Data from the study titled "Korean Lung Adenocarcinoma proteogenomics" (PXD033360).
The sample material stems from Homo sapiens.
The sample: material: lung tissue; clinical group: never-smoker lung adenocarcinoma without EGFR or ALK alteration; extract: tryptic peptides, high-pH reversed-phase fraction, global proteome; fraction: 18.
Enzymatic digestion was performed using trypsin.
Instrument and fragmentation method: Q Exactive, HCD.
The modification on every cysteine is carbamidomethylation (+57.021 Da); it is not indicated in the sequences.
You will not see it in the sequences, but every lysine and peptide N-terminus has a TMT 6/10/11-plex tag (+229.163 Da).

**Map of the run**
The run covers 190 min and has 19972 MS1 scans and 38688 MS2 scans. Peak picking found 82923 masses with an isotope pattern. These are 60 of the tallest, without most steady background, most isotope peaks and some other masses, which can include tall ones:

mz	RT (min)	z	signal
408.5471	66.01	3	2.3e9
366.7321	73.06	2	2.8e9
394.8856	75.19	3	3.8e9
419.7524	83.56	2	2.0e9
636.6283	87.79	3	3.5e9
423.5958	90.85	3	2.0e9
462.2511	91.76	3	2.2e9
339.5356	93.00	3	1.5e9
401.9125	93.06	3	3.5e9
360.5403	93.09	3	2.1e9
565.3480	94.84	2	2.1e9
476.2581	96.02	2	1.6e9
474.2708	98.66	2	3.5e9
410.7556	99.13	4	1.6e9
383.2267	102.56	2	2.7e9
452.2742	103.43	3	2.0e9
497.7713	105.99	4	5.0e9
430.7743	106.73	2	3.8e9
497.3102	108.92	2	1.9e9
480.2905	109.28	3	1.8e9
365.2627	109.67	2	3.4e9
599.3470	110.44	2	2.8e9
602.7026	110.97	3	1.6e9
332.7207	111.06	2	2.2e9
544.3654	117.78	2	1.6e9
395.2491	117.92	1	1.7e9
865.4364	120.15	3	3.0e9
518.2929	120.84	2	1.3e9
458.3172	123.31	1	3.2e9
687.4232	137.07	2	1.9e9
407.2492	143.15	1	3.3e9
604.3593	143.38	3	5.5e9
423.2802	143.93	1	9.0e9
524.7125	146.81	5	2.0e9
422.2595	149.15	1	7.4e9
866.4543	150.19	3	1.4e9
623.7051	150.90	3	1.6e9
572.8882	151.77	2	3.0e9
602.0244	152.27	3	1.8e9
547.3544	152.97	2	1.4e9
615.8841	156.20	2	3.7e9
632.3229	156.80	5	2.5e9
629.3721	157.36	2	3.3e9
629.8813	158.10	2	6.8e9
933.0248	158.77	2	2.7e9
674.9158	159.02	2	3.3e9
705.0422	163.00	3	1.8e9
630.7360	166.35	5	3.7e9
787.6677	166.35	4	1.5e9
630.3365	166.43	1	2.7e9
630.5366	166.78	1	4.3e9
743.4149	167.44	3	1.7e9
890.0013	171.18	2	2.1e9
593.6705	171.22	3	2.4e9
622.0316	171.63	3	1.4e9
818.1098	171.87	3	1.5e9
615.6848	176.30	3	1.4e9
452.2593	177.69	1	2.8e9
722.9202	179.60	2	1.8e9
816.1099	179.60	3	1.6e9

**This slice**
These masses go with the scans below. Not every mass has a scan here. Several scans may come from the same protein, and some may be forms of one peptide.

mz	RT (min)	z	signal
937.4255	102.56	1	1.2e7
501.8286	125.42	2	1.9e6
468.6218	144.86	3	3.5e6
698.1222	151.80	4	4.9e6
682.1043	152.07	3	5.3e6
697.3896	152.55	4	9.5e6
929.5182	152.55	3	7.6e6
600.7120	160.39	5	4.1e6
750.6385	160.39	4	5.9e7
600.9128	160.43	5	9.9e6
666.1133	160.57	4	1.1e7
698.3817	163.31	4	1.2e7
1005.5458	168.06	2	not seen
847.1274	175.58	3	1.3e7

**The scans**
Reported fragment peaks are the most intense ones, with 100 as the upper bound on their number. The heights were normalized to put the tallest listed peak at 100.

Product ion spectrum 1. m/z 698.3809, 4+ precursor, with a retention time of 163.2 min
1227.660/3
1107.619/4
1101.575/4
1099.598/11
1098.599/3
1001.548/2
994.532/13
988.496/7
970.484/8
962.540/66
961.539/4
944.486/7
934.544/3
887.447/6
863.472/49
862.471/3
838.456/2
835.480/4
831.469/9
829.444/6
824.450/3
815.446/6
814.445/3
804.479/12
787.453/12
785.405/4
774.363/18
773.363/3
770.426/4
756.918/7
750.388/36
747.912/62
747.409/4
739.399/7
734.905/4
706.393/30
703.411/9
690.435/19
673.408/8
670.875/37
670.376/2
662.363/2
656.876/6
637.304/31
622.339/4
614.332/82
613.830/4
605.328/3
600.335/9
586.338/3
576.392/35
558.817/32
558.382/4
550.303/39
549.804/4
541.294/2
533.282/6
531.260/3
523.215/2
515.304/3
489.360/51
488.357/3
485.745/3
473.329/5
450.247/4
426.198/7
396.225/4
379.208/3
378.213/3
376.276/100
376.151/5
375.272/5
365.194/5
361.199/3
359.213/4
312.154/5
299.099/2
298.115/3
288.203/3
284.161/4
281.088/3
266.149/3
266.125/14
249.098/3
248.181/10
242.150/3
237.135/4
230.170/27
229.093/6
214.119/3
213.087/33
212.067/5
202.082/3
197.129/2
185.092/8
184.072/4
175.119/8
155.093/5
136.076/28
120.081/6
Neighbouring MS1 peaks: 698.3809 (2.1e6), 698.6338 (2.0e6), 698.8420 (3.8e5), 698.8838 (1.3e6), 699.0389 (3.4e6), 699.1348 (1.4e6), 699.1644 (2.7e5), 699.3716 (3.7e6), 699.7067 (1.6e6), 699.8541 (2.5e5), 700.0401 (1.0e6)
Peptide matches:
  EYDLIVHQLATYPDVNNSIK (0.99)
Peak annotations:
* 136.076 = Imm-Y
* 184.072 = int. NS-H2O
* 185.092 = int. PD-CO
* 202.082 = int. NS
* 213.087 = int. PD
* 214.119 = int. VN
* 229.093 = int. NN
* 230.170 = intact tag
* 237.135 = int. VH
* 242.150 = int. QL
* 266.125 = int. HQ
* 312.154 = int. PDV
* 359.213 = b1+
* 365.194 = int. VHQ
* 376.151 = int. YPD
* 376.276 = y1+
* 379.208 = int. HQL
* 426.198 = int. PDVN
* 450.247 = int. HQLA
* 489.360 = y2+
* 541.294 = b7-H2O++
* 549.804 = y8-NH3++
* 550.303 = b7++
* 558.382 = y3-H2O+
* 576.392 = y3+
* 605.328 = b8-H2O++
* 614.332 = b8++
* 637.304 = b3+
* 662.363 = b9-NH3++
* 670.875 = b9++
* 673.408 = y4-NH3+
* 690.435 = y4+
* 706.393 = b10++
* 747.912 = b11-H2O++
* 750.388 = b4+
* 756.918 = b11++
* 787.453 = y5-NH3+
* 804.479 = y5+
* 829.444 = b12-H2O++
* 835.480 = a5+
* 838.456 = b12++
* 863.472 = b5+
* 934.544 = a6+
* 944.486 = b14++
* 962.540 = b6+
* 1001.548 = y7-NH3+
* 1098.599 = y8-NH3+
* 1099.598 = b7+
* 1227.660 = b8+

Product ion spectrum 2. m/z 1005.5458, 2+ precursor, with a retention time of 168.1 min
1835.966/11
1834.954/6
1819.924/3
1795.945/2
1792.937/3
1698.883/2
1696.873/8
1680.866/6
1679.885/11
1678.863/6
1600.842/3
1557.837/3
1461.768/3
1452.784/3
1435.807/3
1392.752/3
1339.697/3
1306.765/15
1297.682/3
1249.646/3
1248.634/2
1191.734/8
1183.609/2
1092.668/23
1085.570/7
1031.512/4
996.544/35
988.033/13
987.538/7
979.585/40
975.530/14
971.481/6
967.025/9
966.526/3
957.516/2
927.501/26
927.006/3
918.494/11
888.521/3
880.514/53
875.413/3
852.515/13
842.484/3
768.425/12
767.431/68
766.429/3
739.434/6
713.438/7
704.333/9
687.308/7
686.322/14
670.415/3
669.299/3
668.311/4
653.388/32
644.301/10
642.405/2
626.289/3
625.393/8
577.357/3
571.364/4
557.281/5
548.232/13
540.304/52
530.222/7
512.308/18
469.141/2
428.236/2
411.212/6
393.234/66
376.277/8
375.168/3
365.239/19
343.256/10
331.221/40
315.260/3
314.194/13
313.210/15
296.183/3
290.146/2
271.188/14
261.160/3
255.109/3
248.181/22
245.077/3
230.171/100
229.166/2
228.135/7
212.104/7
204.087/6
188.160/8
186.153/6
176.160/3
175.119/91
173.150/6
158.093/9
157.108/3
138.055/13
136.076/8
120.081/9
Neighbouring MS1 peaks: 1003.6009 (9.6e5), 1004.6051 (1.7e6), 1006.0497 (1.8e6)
Peptide matches:
  YFLNLVLVDEEDRR (0.99)
Peak annotations:
* 120.081 = Imm-F
* 136.076 = Imm-Y
* 157.108 = y1-H2O+
* 158.093 = y1-NH3+
* 175.119 = y1+
* 228.135 = int. LN
* 230.171 = intact tag
* 245.077 = int. DE
* 261.160 = int. FL
* 313.210 = y2-H2O+
* 314.194 = y2-NH3+
* 331.221 = y2+
* 365.239 = a1+
* 393.234 = b1+
* 428.236 = y3-H2O+
* 512.308 = a2+
* 530.222 = int. EEDR
* 540.304 = b2+
* 557.281 = y4-H2O+
* 625.393 = a3+
* 653.388 = b3+
* 686.322 = y5-H2O+
* 687.308 = y5-NH3+
* 704.333 = y5+
* 739.434 = a4+
* 767.431 = b4+
* 852.515 = a5+
* 880.514 = b5+
* 918.494 = b13++
* 979.585 = b6+
* 996.544 = parent-H2O++
* 1031.512 = y8+
* 1092.668 = b7+
* 1191.734 = b8+
* 1306.765 = b9+
* 1339.697 = y11-H2O+
* 1435.807 = b10+
* 1452.784 = y12-H2O+
* 1600.842 = y13-NH3+
* 1679.885 = b12+
* 1835.966 = b13+

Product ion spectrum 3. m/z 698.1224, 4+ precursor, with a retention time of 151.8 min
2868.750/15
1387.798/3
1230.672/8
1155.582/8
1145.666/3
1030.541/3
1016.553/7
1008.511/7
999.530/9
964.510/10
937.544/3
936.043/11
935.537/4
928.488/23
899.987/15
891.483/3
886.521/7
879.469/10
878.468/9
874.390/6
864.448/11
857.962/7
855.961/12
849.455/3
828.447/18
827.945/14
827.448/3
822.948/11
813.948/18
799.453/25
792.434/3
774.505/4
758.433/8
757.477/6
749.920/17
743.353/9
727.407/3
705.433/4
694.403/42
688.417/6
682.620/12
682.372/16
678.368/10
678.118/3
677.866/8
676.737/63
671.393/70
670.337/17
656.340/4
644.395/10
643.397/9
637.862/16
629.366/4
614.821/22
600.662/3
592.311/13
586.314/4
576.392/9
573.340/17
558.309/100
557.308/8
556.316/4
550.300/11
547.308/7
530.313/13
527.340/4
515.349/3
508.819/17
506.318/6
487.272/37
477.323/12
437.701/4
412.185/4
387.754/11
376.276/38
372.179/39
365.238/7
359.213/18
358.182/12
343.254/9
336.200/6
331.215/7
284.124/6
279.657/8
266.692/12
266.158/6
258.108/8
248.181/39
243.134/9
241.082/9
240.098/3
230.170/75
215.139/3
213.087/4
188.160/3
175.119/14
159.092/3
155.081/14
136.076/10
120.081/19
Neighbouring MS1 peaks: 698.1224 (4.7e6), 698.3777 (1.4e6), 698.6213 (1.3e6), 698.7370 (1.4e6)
Peptide matches:
  EQALQEAM[Oxidation]EQLEQLELERK (0.95)
Peak annotations:
* 230.170 = intact tag
* 266.692 = y2++
* 331.215 = y3++
* 359.213 = b1+
* 372.179 = int. ELE
* 376.276 = y1+
* 387.754 = y4++
* 487.272 = b2+
* 508.819 = y6++
* 515.349 = y2-NH3+
* 530.313 = a3+
* 558.309 = b3+
* 643.397 = a4+
* 644.395 = y3-NH3+
* 671.393 = b4+
* 757.477 = y4-NH3+
* 774.505 = y4+
* 799.453 = b5+
* 813.948 = y11-NH3++
* 886.521 = y5-NH3+
* 928.488 = b6+
* 999.530 = b7+

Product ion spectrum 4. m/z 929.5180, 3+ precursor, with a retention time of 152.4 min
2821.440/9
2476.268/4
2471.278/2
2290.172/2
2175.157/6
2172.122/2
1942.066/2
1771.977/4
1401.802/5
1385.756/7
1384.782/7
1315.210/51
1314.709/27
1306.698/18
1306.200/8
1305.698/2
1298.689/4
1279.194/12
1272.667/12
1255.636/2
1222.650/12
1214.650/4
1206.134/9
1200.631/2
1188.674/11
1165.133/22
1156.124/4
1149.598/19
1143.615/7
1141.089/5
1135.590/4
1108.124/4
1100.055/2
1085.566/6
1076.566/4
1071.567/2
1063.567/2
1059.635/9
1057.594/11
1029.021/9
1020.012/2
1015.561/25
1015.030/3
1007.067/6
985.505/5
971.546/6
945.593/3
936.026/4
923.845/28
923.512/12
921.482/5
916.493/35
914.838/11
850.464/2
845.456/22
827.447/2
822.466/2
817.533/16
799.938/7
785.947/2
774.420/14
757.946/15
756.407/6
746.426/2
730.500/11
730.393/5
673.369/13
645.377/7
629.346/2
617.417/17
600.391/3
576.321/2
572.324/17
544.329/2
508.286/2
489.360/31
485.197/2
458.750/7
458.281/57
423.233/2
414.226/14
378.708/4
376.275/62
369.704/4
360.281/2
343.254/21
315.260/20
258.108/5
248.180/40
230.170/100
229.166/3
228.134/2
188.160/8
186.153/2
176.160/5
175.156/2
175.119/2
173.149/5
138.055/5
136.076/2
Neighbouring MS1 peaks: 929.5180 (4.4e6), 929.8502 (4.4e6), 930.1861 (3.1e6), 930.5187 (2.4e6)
Peptide matches:
  LDNTTAAVQELGRENQSLQIK (0.99)
Peak annotations:
* 228.134 = int. VQ
* 230.170 = intact tag
* 258.108 = int. QE
* 315.260 = a1+
* 343.254 = b1+
* 376.275 = y1+
* 458.281 = b2+
* 489.360 = y2+
* 544.329 = a3+
* 572.324 = b3+
* 600.391 = y3-NH3+
* 617.417 = y3+
* 645.377 = a4+
* 673.369 = b4+
* 730.500 = y4+
* 746.426 = a5+
* 756.407 = b5-H2O+
* 757.946 = y11++
* 774.420 = b5+
* 799.938 = b13++
* 817.533 = y5+
* 822.466 = y12++
* 827.447 = b6-H2O+
* 845.456 = b6+
* 916.493 = b7+
* 921.482 = b15++
* 923.512 = parent-H2O+++
* 923.845 = parent-NH3+++
* 936.026 = y14++
* 945.593 = y6+
* 971.546 = y15++
* 985.505 = b16++
* 1007.067 = y16++
* 1015.561 = b8+
* 1020.012 = b17-H2O++
* 1029.021 = b17++
* 1057.594 = y17++
* 1059.635 = y7+
* 1076.566 = b18-H2O++
* 1085.566 = b18++
* 1108.124 = y18++
* 1141.089 = b19-NH3++
* 1143.615 = b9+
* 1149.598 = b19++
* 1156.124 = y19-H2O++
* 1165.133 = y19++
* 1188.674 = y8+
* 1206.134 = b20++
* 1222.650 = y20++
* 1255.636 = b10-NH3+
* 1272.667 = b10+
* 1384.782 = y10-NH3+
* 1385.756 = b11+
* 1401.802 = y10+
* 1771.977 = y13+

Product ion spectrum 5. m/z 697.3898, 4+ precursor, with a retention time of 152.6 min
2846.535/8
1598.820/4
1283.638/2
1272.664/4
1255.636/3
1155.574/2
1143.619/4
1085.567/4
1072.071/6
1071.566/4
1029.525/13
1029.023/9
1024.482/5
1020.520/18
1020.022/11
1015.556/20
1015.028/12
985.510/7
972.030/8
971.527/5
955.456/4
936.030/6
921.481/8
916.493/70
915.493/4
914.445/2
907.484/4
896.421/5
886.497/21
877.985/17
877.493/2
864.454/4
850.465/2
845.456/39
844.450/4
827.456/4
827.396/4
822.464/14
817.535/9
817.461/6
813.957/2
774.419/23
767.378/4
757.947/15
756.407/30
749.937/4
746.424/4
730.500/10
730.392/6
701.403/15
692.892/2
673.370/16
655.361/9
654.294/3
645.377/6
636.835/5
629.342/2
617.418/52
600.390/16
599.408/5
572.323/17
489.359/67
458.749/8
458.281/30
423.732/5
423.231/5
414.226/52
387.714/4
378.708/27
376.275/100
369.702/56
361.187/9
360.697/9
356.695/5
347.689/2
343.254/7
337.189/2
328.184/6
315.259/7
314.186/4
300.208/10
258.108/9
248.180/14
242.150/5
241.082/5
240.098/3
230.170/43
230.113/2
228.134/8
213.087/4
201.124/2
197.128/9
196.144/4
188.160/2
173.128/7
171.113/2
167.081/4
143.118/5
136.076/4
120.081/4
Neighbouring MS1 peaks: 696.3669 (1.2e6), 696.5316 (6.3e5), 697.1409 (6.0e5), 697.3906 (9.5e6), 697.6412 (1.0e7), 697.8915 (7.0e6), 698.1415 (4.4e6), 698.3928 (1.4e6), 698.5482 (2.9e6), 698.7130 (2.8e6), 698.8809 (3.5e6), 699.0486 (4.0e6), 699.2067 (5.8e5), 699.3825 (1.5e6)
Same neutral mass as scan 4, in a different charge state and at about the same time. Recurring here: that scan's y1+, y2+, y3+, y4+, y5+, y11++, y12++ and y14++.
Peptide matches:
  LDNTTAAVQELGRENQSLQIK (0.99)
Peak annotations:
* 143.118 = int. AV-CO
* 171.113 = int. AV
* 173.128 = int. SL-CO
* 201.124 = int. SL
* 228.134 = int. VQ
* 230.113 = int. QE-CO
* 230.170 = intact tag
* 240.098 = int. QE-H2O
* 242.150 = int. LQ
* 258.108 = int. QE
* 315.259 = a1+
* 343.254 = b1+
* 376.275 = y1+
* 458.281 = b2+
* 489.359 = y2+
* 572.323 = b3+
* 599.408 = y3-H2O+
* 600.390 = y3-NH3+
* 617.418 = y3+
* 645.377 = a4+
* 655.361 = b4-H2O+
* 673.370 = b4+
* 692.892 = parent-H2O++++
* 701.403 = y10++
* 730.500 = y4+
* 746.424 = a5+
* 756.407 = b5-H2O+
* 757.947 = y11++
* 774.419 = b5+
* 813.957 = y12-NH3++
* 817.461 = a6+
* 817.535 = y5+
* 822.464 = y12++
* 845.456 = b6+
* 864.454 = b14++
* 877.493 = y13-H2O++
* 877.985 = y13-NH3++
* 886.497 = y13++
* 916.493 = b7+
* 921.481 = b15++
* 936.030 = y14++
* 985.510 = b16++
* 1015.556 = b8+
* 1020.022 = b17-H2O++
* 1020.520 = b17-NH3++
* 1029.023 = b17++
* 1029.525 = b17++ isotope
* 1085.567 = b18++
* 1143.619 = b9+
* 1255.636 = b10-NH3+
* 1272.664 = b10+

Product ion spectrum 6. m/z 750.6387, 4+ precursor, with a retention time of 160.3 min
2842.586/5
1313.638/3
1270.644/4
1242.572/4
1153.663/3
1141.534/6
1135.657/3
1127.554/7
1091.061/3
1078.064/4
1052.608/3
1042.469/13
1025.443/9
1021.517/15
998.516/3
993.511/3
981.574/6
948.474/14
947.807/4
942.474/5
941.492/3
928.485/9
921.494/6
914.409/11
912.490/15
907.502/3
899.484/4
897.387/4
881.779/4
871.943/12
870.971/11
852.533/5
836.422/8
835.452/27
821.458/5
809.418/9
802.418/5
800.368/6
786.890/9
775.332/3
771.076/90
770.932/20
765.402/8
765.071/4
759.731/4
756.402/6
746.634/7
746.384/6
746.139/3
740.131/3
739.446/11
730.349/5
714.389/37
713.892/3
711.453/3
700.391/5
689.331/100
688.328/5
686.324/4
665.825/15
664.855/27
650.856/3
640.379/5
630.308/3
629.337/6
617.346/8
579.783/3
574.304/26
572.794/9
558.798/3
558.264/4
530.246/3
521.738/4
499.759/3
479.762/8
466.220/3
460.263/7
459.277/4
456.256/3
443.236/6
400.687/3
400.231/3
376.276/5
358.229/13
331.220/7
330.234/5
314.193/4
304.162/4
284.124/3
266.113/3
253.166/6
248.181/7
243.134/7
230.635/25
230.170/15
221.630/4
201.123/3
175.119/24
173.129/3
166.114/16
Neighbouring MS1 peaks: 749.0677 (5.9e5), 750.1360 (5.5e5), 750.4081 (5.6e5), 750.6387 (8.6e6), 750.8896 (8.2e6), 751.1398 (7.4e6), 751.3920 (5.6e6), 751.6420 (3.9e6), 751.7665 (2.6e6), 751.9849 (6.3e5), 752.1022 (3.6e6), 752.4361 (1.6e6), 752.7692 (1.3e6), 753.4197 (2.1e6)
Peptide matches:
  QTDDLRGEIAVLEATVQNNQDERR (0.99)
Peak annotations:
* 166.114 = y2++
* 173.129 = int. TV-CO
* 175.119 = y1+
* 201.123 = int. TV
* 221.630 = y3-H2O++
* 230.170 = intact tag
* 230.635 = y3++
* 243.134 = int. EI
* 314.193 = y2-NH3+
* 330.234 = a1+
* 331.220 = y2+
* 358.229 = b1+
* 400.687 = y6-NH3++
* 443.236 = y3-NH3+
* 456.256 = int. LRGE
* 459.277 = b2+
* 460.263 = y3+
* 466.220 = y7++
* 479.762 = b6++
* 499.759 = b7-NH3++
* 521.738 = y8-NH3++
* 530.246 = y8++
* 558.264 = y4-NH3+
* 572.794 = b8++
* 574.304 = b3+
* 579.783 = y9++
* 629.337 = b9++
* 630.308 = y10++
* 664.855 = b10++
* 665.825 = y11++
* 686.324 = y5-NH3+
* 689.331 = b4+
* 714.389 = b11++
* 730.349 = y12++
* 746.139 = parent-H2O++++
* 746.384 = parent-NH3++++
* 746.634 = parent-NH3++++ isotope
* 770.932 = b12++
* 771.076 = y20+++
* 786.890 = y13++
* 800.368 = y6-NH3+
* 802.418 = b5+
* 809.418 = y21+++
* 835.452 = b13++
* 836.422 = y14++
* 870.971 = b14++
* 871.943 = y15++
* 912.490 = b15-H2O++
* 914.409 = y7-NH3+
* 921.494 = b15++
* 928.485 = y16++
* 941.492 = b6-NH3+
* 942.474 = b23+++
* 998.516 = b7-NH3+
* 1021.517 = y18++
* 1042.469 = y8-NH3+
* 1091.061 = y19-NH3++
* 1127.554 = b8-NH3+
* 1141.534 = y9-NH3+
* 1242.572 = y10-NH3+
* 1270.644 = b21++

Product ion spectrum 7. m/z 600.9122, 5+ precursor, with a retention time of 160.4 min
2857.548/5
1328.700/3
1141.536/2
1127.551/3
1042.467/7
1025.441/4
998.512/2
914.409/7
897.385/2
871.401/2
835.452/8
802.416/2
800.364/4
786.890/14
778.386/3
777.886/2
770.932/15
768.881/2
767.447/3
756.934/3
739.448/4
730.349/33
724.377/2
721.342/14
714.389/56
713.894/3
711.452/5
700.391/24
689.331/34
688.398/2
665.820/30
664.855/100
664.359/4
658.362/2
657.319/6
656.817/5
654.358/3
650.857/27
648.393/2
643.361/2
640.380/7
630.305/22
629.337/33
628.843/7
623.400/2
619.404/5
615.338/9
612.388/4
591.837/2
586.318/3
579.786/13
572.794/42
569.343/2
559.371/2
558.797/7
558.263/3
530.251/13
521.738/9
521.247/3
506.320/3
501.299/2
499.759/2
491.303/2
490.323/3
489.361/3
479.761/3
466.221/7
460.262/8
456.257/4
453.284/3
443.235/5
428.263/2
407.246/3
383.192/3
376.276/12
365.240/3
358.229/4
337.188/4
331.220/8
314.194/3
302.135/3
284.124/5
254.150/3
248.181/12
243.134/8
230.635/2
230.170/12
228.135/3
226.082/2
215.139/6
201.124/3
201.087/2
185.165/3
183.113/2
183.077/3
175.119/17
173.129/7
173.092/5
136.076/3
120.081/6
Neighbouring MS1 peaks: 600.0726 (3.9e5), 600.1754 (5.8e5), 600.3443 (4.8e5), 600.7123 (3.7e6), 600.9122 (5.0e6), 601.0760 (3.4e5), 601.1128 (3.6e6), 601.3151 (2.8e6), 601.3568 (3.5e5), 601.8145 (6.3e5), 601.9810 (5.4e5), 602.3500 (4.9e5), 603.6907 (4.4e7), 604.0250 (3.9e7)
Peptide matches:
  QTDDLRGEIAVLEATVQNNQDERR with an M+1 precursor (0.99)
Peak annotations:
* 173.092 = int. AT
* 173.129 = int. TV-CO
* 175.119 = y1+
* 183.077 = int. EA-H2O
* 183.113 = int. TV-H2O
* 201.087 = int. EA
* 201.124 = int. TV
* 215.139 = int. EI-CO
* 228.135 = int. VQ
* 230.170 = intact tag
* 230.635 = y3++
* 243.134 = int. EI
* 284.124 = int. EAT-H2O
* 302.135 = int. EAT
* 314.194 = y2-NH3+
* 331.220 = y2+
* 358.229 = b1+
* 443.235 = y3-NH3+
* 456.257 = int. LRGE
* 460.262 = y3+
* 466.221 = y7++
* 479.761 = b6++
* 499.759 = b7-NH3++
* 521.247 = y8-H2O++
* 521.738 = y8-NH3++
* 530.251 = y8++
* 558.263 = y4-NH3+
* 572.794 = b8++
* 579.786 = y9++
* 629.337 = b9++
* 630.305 = y10++
* 656.817 = y11-H2O++
* 657.319 = y11-NH3++
* 664.855 = b10++
* 689.331 = b4+
* 714.389 = b11++
* 721.342 = y12-H2O++
* 730.349 = y12++
* 770.932 = b12++
* 777.886 = y13-H2O++
* 778.386 = y13-H2O++ isotope
* 786.890 = y13++
* 800.364 = y6-NH3+
* 802.416 = b5+
* 835.452 = b13++
* 914.409 = y7-NH3+
* 998.512 = b7-NH3+
* 1042.467 = y8-NH3+
* 1127.551 = b8-NH3+
* 1141.536 = y9-NH3+
* 1328.700 = b10+

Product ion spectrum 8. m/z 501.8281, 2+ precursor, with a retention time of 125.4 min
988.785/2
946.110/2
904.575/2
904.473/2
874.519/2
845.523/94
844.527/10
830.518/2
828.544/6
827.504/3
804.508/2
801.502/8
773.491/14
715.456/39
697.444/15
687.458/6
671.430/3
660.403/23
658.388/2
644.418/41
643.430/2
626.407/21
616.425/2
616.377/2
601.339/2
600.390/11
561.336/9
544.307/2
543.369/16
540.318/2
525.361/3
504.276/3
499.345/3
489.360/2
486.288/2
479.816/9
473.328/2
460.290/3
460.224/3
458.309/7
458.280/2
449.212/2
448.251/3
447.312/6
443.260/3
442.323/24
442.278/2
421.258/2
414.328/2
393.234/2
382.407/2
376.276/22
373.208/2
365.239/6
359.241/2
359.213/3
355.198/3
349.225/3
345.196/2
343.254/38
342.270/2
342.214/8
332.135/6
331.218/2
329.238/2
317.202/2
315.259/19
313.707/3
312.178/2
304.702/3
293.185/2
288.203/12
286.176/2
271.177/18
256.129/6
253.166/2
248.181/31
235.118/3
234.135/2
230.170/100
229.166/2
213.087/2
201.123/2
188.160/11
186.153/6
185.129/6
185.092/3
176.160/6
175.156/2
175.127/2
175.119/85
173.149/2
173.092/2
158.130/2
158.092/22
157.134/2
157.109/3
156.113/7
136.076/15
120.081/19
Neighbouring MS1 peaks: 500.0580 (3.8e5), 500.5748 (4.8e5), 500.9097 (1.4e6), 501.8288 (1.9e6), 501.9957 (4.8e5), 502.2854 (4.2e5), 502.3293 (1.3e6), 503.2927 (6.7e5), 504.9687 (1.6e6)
Peptide matches:
  LVTTALR (0.99)
Peak annotations:
* 157.109 = y1-H2O+
* 157.134 = int. AL-CO
* 158.092 = y1-NH3+
* 173.092 = int. TA
* 175.119 = y1+
* 185.129 = int. AL
* 201.123 = int. VT
* 230.170 = intact tag
* 271.177 = y2-NH3+
* 286.176 = int. TAL
* 288.203 = y2+
* 315.259 = a1+
* 342.214 = y3-NH3+
* 343.254 = b1+
* 359.241 = y3+
* 373.208 = int. VTTA
* 414.328 = a2+
* 442.278 = y4-H2O+
* 442.323 = b2+
* 443.260 = y4-NH3+
* 460.290 = y4+
* 525.361 = b3-H2O+
* 543.369 = b3+
* 544.307 = y5-NH3+
* 561.336 = y5+
* 616.425 = a4+
* 626.407 = b4-H2O+
* 644.418 = b4+
* 660.403 = y6+
* 687.458 = a5+
* 697.444 = b5-H2O+
* 715.456 = b5+
* 828.544 = b6+

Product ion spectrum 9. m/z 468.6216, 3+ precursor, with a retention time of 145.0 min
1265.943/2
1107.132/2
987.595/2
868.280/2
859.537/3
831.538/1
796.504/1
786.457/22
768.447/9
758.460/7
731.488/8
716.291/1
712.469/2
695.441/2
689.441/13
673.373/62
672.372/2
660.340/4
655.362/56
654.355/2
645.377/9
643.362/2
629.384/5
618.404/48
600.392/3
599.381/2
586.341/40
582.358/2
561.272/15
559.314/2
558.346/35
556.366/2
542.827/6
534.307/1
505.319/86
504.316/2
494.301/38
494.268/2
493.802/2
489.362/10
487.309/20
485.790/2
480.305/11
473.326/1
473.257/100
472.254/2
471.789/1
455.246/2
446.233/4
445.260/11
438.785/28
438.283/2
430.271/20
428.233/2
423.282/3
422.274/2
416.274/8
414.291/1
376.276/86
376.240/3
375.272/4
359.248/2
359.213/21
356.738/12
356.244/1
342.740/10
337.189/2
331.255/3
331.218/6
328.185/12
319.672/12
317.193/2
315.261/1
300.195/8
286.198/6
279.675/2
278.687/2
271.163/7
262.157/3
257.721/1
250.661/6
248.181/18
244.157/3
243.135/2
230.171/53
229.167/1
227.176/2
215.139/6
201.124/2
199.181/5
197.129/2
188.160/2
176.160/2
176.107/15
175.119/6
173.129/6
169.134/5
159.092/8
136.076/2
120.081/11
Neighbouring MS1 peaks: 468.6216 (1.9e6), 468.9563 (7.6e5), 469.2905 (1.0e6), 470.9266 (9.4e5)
Peptide matches:
  ENISLLEK (0.99)
Peak annotations:
* 173.129 = int. IS-CO
* 199.181 = int. LL-CO
* 201.124 = int. IS
* 215.139 = int. LE-CO
* 227.176 = int. LL
* 230.171 = intact tag
* 243.135 = int. LE
* 244.157 = y2-H2O++
* 331.218 = a1+
* 359.213 = b1+
* 359.248 = y1-NH3+
* 376.276 = y1+
* 445.260 = a2+
* 455.246 = b2-H2O+
* 473.257 = b2+
* 487.309 = y2-H2O+
* 505.319 = y2+
* 558.346 = a3+
* 586.341 = b3+
* 600.392 = y3-H2O+
* 618.404 = y3+
* 645.377 = a4+
* 655.362 = b4-H2O+
* 673.373 = b4+
* 731.488 = y4+
* 758.460 = a5+
* 768.447 = b5-H2O+
* 786.457 = b5+

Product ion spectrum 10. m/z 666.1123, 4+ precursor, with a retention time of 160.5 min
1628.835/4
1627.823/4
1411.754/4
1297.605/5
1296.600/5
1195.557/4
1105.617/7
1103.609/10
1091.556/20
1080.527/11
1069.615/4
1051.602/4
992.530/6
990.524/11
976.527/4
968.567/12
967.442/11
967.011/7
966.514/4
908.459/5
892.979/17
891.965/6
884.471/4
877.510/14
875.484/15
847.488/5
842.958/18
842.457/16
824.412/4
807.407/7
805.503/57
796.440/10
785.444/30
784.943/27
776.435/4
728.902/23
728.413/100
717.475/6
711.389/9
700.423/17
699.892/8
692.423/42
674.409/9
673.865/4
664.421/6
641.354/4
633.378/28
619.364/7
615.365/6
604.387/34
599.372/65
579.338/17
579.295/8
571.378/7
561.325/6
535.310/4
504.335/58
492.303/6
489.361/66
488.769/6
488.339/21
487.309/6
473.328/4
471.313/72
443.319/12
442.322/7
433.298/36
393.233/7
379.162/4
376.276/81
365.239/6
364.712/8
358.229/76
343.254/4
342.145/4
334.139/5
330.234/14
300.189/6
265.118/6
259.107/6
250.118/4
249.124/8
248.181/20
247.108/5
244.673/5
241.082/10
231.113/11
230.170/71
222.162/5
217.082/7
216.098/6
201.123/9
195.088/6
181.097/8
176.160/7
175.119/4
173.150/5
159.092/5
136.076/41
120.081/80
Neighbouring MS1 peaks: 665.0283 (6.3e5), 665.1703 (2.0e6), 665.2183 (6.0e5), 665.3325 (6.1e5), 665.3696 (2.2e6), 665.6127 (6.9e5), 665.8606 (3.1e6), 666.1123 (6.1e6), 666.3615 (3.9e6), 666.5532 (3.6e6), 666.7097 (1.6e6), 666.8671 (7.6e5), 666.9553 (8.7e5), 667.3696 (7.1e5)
Peptide matches:
  QLQEFTDLGHRLDCLDLK with an M+2 precursor (0.99)
Peak annotations:
* 120.081 = Imm-F
* 195.088 = int. GH
* 217.082 = int. TD
* 230.170 = intact tag
* 231.113 = int. FT-H2O
* 249.124 = int. FT
* 330.234 = a1+
* 358.229 = b1+
* 376.276 = y1+
* 443.319 = a2+
* 471.313 = b2+
* 489.361 = y2+
* 571.378 = a3+
* 599.372 = b3+
* 604.387 = y3+
* 699.892 = y9++
* 700.423 = a4+
* 711.389 = b4-NH3+
* 717.475 = y4+
* 728.413 = b4+
* 776.435 = y11-NH3++
* 784.943 = y11++
* 785.444 = y11++ isotope
* 842.457 = y12++
* 842.958 = y12++ isotope
* 847.488 = a5+
* 875.484 = b5+
* 877.510 = y5+
* 884.471 = y13-NH3++
* 891.965 = b13++
* 892.979 = y13++
* 966.514 = y14++
* 967.011 = y14++ isotope
* 976.527 = b6+
* 992.530 = y6+
* 1091.556 = b7+
* 1105.617 = y7+

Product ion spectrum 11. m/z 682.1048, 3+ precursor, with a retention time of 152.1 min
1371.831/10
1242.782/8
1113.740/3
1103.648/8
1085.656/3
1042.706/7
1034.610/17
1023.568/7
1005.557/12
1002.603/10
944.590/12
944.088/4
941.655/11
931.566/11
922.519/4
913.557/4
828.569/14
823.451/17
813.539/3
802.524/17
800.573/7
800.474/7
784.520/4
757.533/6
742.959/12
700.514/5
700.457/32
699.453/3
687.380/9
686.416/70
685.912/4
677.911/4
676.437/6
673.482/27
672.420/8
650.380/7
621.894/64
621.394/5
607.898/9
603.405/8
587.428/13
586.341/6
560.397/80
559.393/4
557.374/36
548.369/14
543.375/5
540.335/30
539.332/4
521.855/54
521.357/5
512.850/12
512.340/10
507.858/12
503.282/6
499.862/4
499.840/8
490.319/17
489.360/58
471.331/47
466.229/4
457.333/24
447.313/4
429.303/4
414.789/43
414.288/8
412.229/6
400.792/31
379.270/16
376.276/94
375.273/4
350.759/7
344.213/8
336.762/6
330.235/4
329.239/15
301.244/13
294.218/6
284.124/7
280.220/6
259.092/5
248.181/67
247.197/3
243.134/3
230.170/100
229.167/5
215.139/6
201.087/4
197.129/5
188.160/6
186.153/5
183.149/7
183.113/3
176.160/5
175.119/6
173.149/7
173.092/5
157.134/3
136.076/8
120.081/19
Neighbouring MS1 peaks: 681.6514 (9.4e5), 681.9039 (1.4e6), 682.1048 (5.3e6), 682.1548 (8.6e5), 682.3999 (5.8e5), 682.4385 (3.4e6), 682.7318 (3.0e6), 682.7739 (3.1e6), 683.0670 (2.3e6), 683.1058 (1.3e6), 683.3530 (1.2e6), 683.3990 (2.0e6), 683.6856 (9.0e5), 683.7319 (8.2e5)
Peptide matches:
  KLGALTAEEIALK (0.99)
Peak annotations:
* 173.092 = int. TA
* 197.129 = int. LT-H2O
* 201.087 = int. AE
* 215.139 = int. LT
* 230.170 = intact tag
* 243.134 = int. EI
* 259.092 = int. EE
* 294.218 = b1++
* 350.759 = b2++
* 376.276 = y1+
* 379.270 = b3++
* 414.789 = b4++
* 471.331 = b5++
* 489.360 = y2+
* 512.850 = b6-H2O++
* 521.855 = b6++
* 543.375 = y3-NH3+
* 548.369 = b7-H2O++
* 557.374 = b7++
* 560.397 = y3+
* 587.428 = b1+
* 621.894 = b8++
* 673.482 = y4+
* 686.416 = b9++
* 700.514 = b2+
* 742.959 = b10++
* 757.533 = b3+
* 784.520 = y5-H2O+
* 800.573 = a4+
* 802.524 = y5+
* 828.569 = b4+
* 913.557 = y6-H2O+
* 931.566 = y6+
* 941.655 = b5+
* 1002.603 = y7+
* 1042.706 = b6+
* 1103.648 = y8+
* 1113.740 = b7+
* 1242.782 = b8+
* 1371.831 = b9+

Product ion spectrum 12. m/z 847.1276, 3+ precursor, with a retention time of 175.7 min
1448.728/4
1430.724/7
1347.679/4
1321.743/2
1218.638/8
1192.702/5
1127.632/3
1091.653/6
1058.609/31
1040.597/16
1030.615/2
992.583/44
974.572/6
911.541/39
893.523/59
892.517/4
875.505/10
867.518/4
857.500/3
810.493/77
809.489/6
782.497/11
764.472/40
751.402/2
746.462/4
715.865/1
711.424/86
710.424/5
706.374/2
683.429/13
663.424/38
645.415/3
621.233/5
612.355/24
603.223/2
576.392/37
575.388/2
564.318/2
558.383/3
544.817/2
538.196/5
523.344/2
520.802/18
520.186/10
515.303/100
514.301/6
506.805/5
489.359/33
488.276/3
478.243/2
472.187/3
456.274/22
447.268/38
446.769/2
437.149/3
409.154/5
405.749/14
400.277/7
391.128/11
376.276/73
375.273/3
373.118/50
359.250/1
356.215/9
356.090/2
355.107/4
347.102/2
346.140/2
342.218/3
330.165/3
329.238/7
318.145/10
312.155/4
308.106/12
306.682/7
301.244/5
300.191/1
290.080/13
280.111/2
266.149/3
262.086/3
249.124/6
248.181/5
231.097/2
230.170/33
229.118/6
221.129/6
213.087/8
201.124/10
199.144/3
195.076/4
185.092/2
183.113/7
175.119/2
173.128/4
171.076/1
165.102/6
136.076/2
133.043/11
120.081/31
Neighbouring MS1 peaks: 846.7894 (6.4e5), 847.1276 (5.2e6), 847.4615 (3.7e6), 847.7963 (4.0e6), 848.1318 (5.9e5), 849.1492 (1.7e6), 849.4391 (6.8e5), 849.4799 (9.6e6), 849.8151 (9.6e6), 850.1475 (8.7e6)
Peptide matches:
  VADPVVTFCETVVETSSLK (0.99)
Peak annotations:
* 120.081 = Imm-F
* 133.043 = Imm-C(cam)
* 173.128 = int. VT-CO
* 183.113 = int. VT-H2O
* 185.092 = int. DP-CO
* 199.144 = int. VV
* 201.124 = int. VT
* 213.087 = int. DP
* 221.129 = int. TF-CO
* 229.118 = int. VE
* 230.170 = intact tag
* 231.097 = int. ET
* 249.124 = int. TF
* 262.086 = int. CE-CO
* 280.111 = int. FC-CO
* 290.080 = int. CE
* 300.191 = int. VVT
* 301.244 = a1+
* 308.106 = int. FC
* 312.155 = int. DPV
* 329.238 = b1+
* 330.165 = int. ETV
* 359.250 = y1-NH3+
* 373.118 = int. CET-H2O
* 376.276 = y1+
* 391.128 = int. CET
* 400.277 = b2+
* 409.154 = int. TFC
* 437.149 = int. FCE
* 489.359 = y2+
* 515.303 = b3+
* 538.196 = int. TFCE
* 558.383 = y3-H2O+
* 576.392 = y3+
* 612.355 = b4+
* 645.415 = y4-H2O+
* 663.424 = y4+
* 683.429 = a5+
* 711.424 = b5+
* 746.462 = y5-H2O+
* 764.472 = y5+
* 782.497 = a6+
* 810.493 = b6+
* 875.505 = y6-H2O+
* 893.523 = y6+
* 911.541 = b7+
* 974.572 = y7-H2O+
* 992.583 = y7+
* 1030.615 = a8+
* 1040.597 = b8-H2O+
* 1058.609 = b8+
* 1091.653 = y8+
* 1192.702 = y9+
* 1218.638 = b9+
* 1321.743 = y10+
* 1347.679 = b10+
* 1430.724 = b11-H2O+
* 1448.728 = b11+

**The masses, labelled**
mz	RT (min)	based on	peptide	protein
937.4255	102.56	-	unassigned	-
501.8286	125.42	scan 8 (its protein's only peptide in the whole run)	LVTTALR	CCPG1 (rests on one peptide)
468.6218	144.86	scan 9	ENISLLEK	EEA1
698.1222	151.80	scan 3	EQALQEAM[Oxidation]EQLEQLELERK	SWAP70
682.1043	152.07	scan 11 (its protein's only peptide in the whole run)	KLGALTAEEIALK	KRR1 (rests on one peptide)
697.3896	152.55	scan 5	LDNTTAAVQELGRENQSLQIK	EEA1
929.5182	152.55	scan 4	LDNTTAAVQELGRENQSLQIK	EEA1
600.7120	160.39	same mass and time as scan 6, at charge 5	QTDDLRGEIAVLEATVQNNQDERR	EEA1
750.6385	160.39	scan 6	QTDDLRGEIAVLEATVQNNQDERR	EEA1
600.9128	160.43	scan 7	QTDDLRGEIAVLEATVQNNQDERR with an M+1 precursor	EEA1
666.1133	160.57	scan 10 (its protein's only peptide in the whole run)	QLQEFTDLGHRLDCLDLK with an M+2 precursor	PPP1R37 (rests on one peptide)
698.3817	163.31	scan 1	EYDLIVHQLATYPDVNNSIK	VPS26A
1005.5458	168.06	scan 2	YFLNLVLVDEEDRR	VPS26A
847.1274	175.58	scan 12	VADPVVTFCETVVETSSLK	EFTUD2

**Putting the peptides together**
- Scans 1 and 2: 2 peptides of Vacuolar protein sorting-associated protein 26A (VPS26A, O75436). These scans cover residues 146-165 and 272-285 of its 327 residues.
- Scans 4, 5, 6, 7 and 9: 3 peptides of Early endosome antigen 1 (EEA1, Q15075). These scans cover residues 537-544, 1270-1293 and 1320-1340 of its 1411 residues.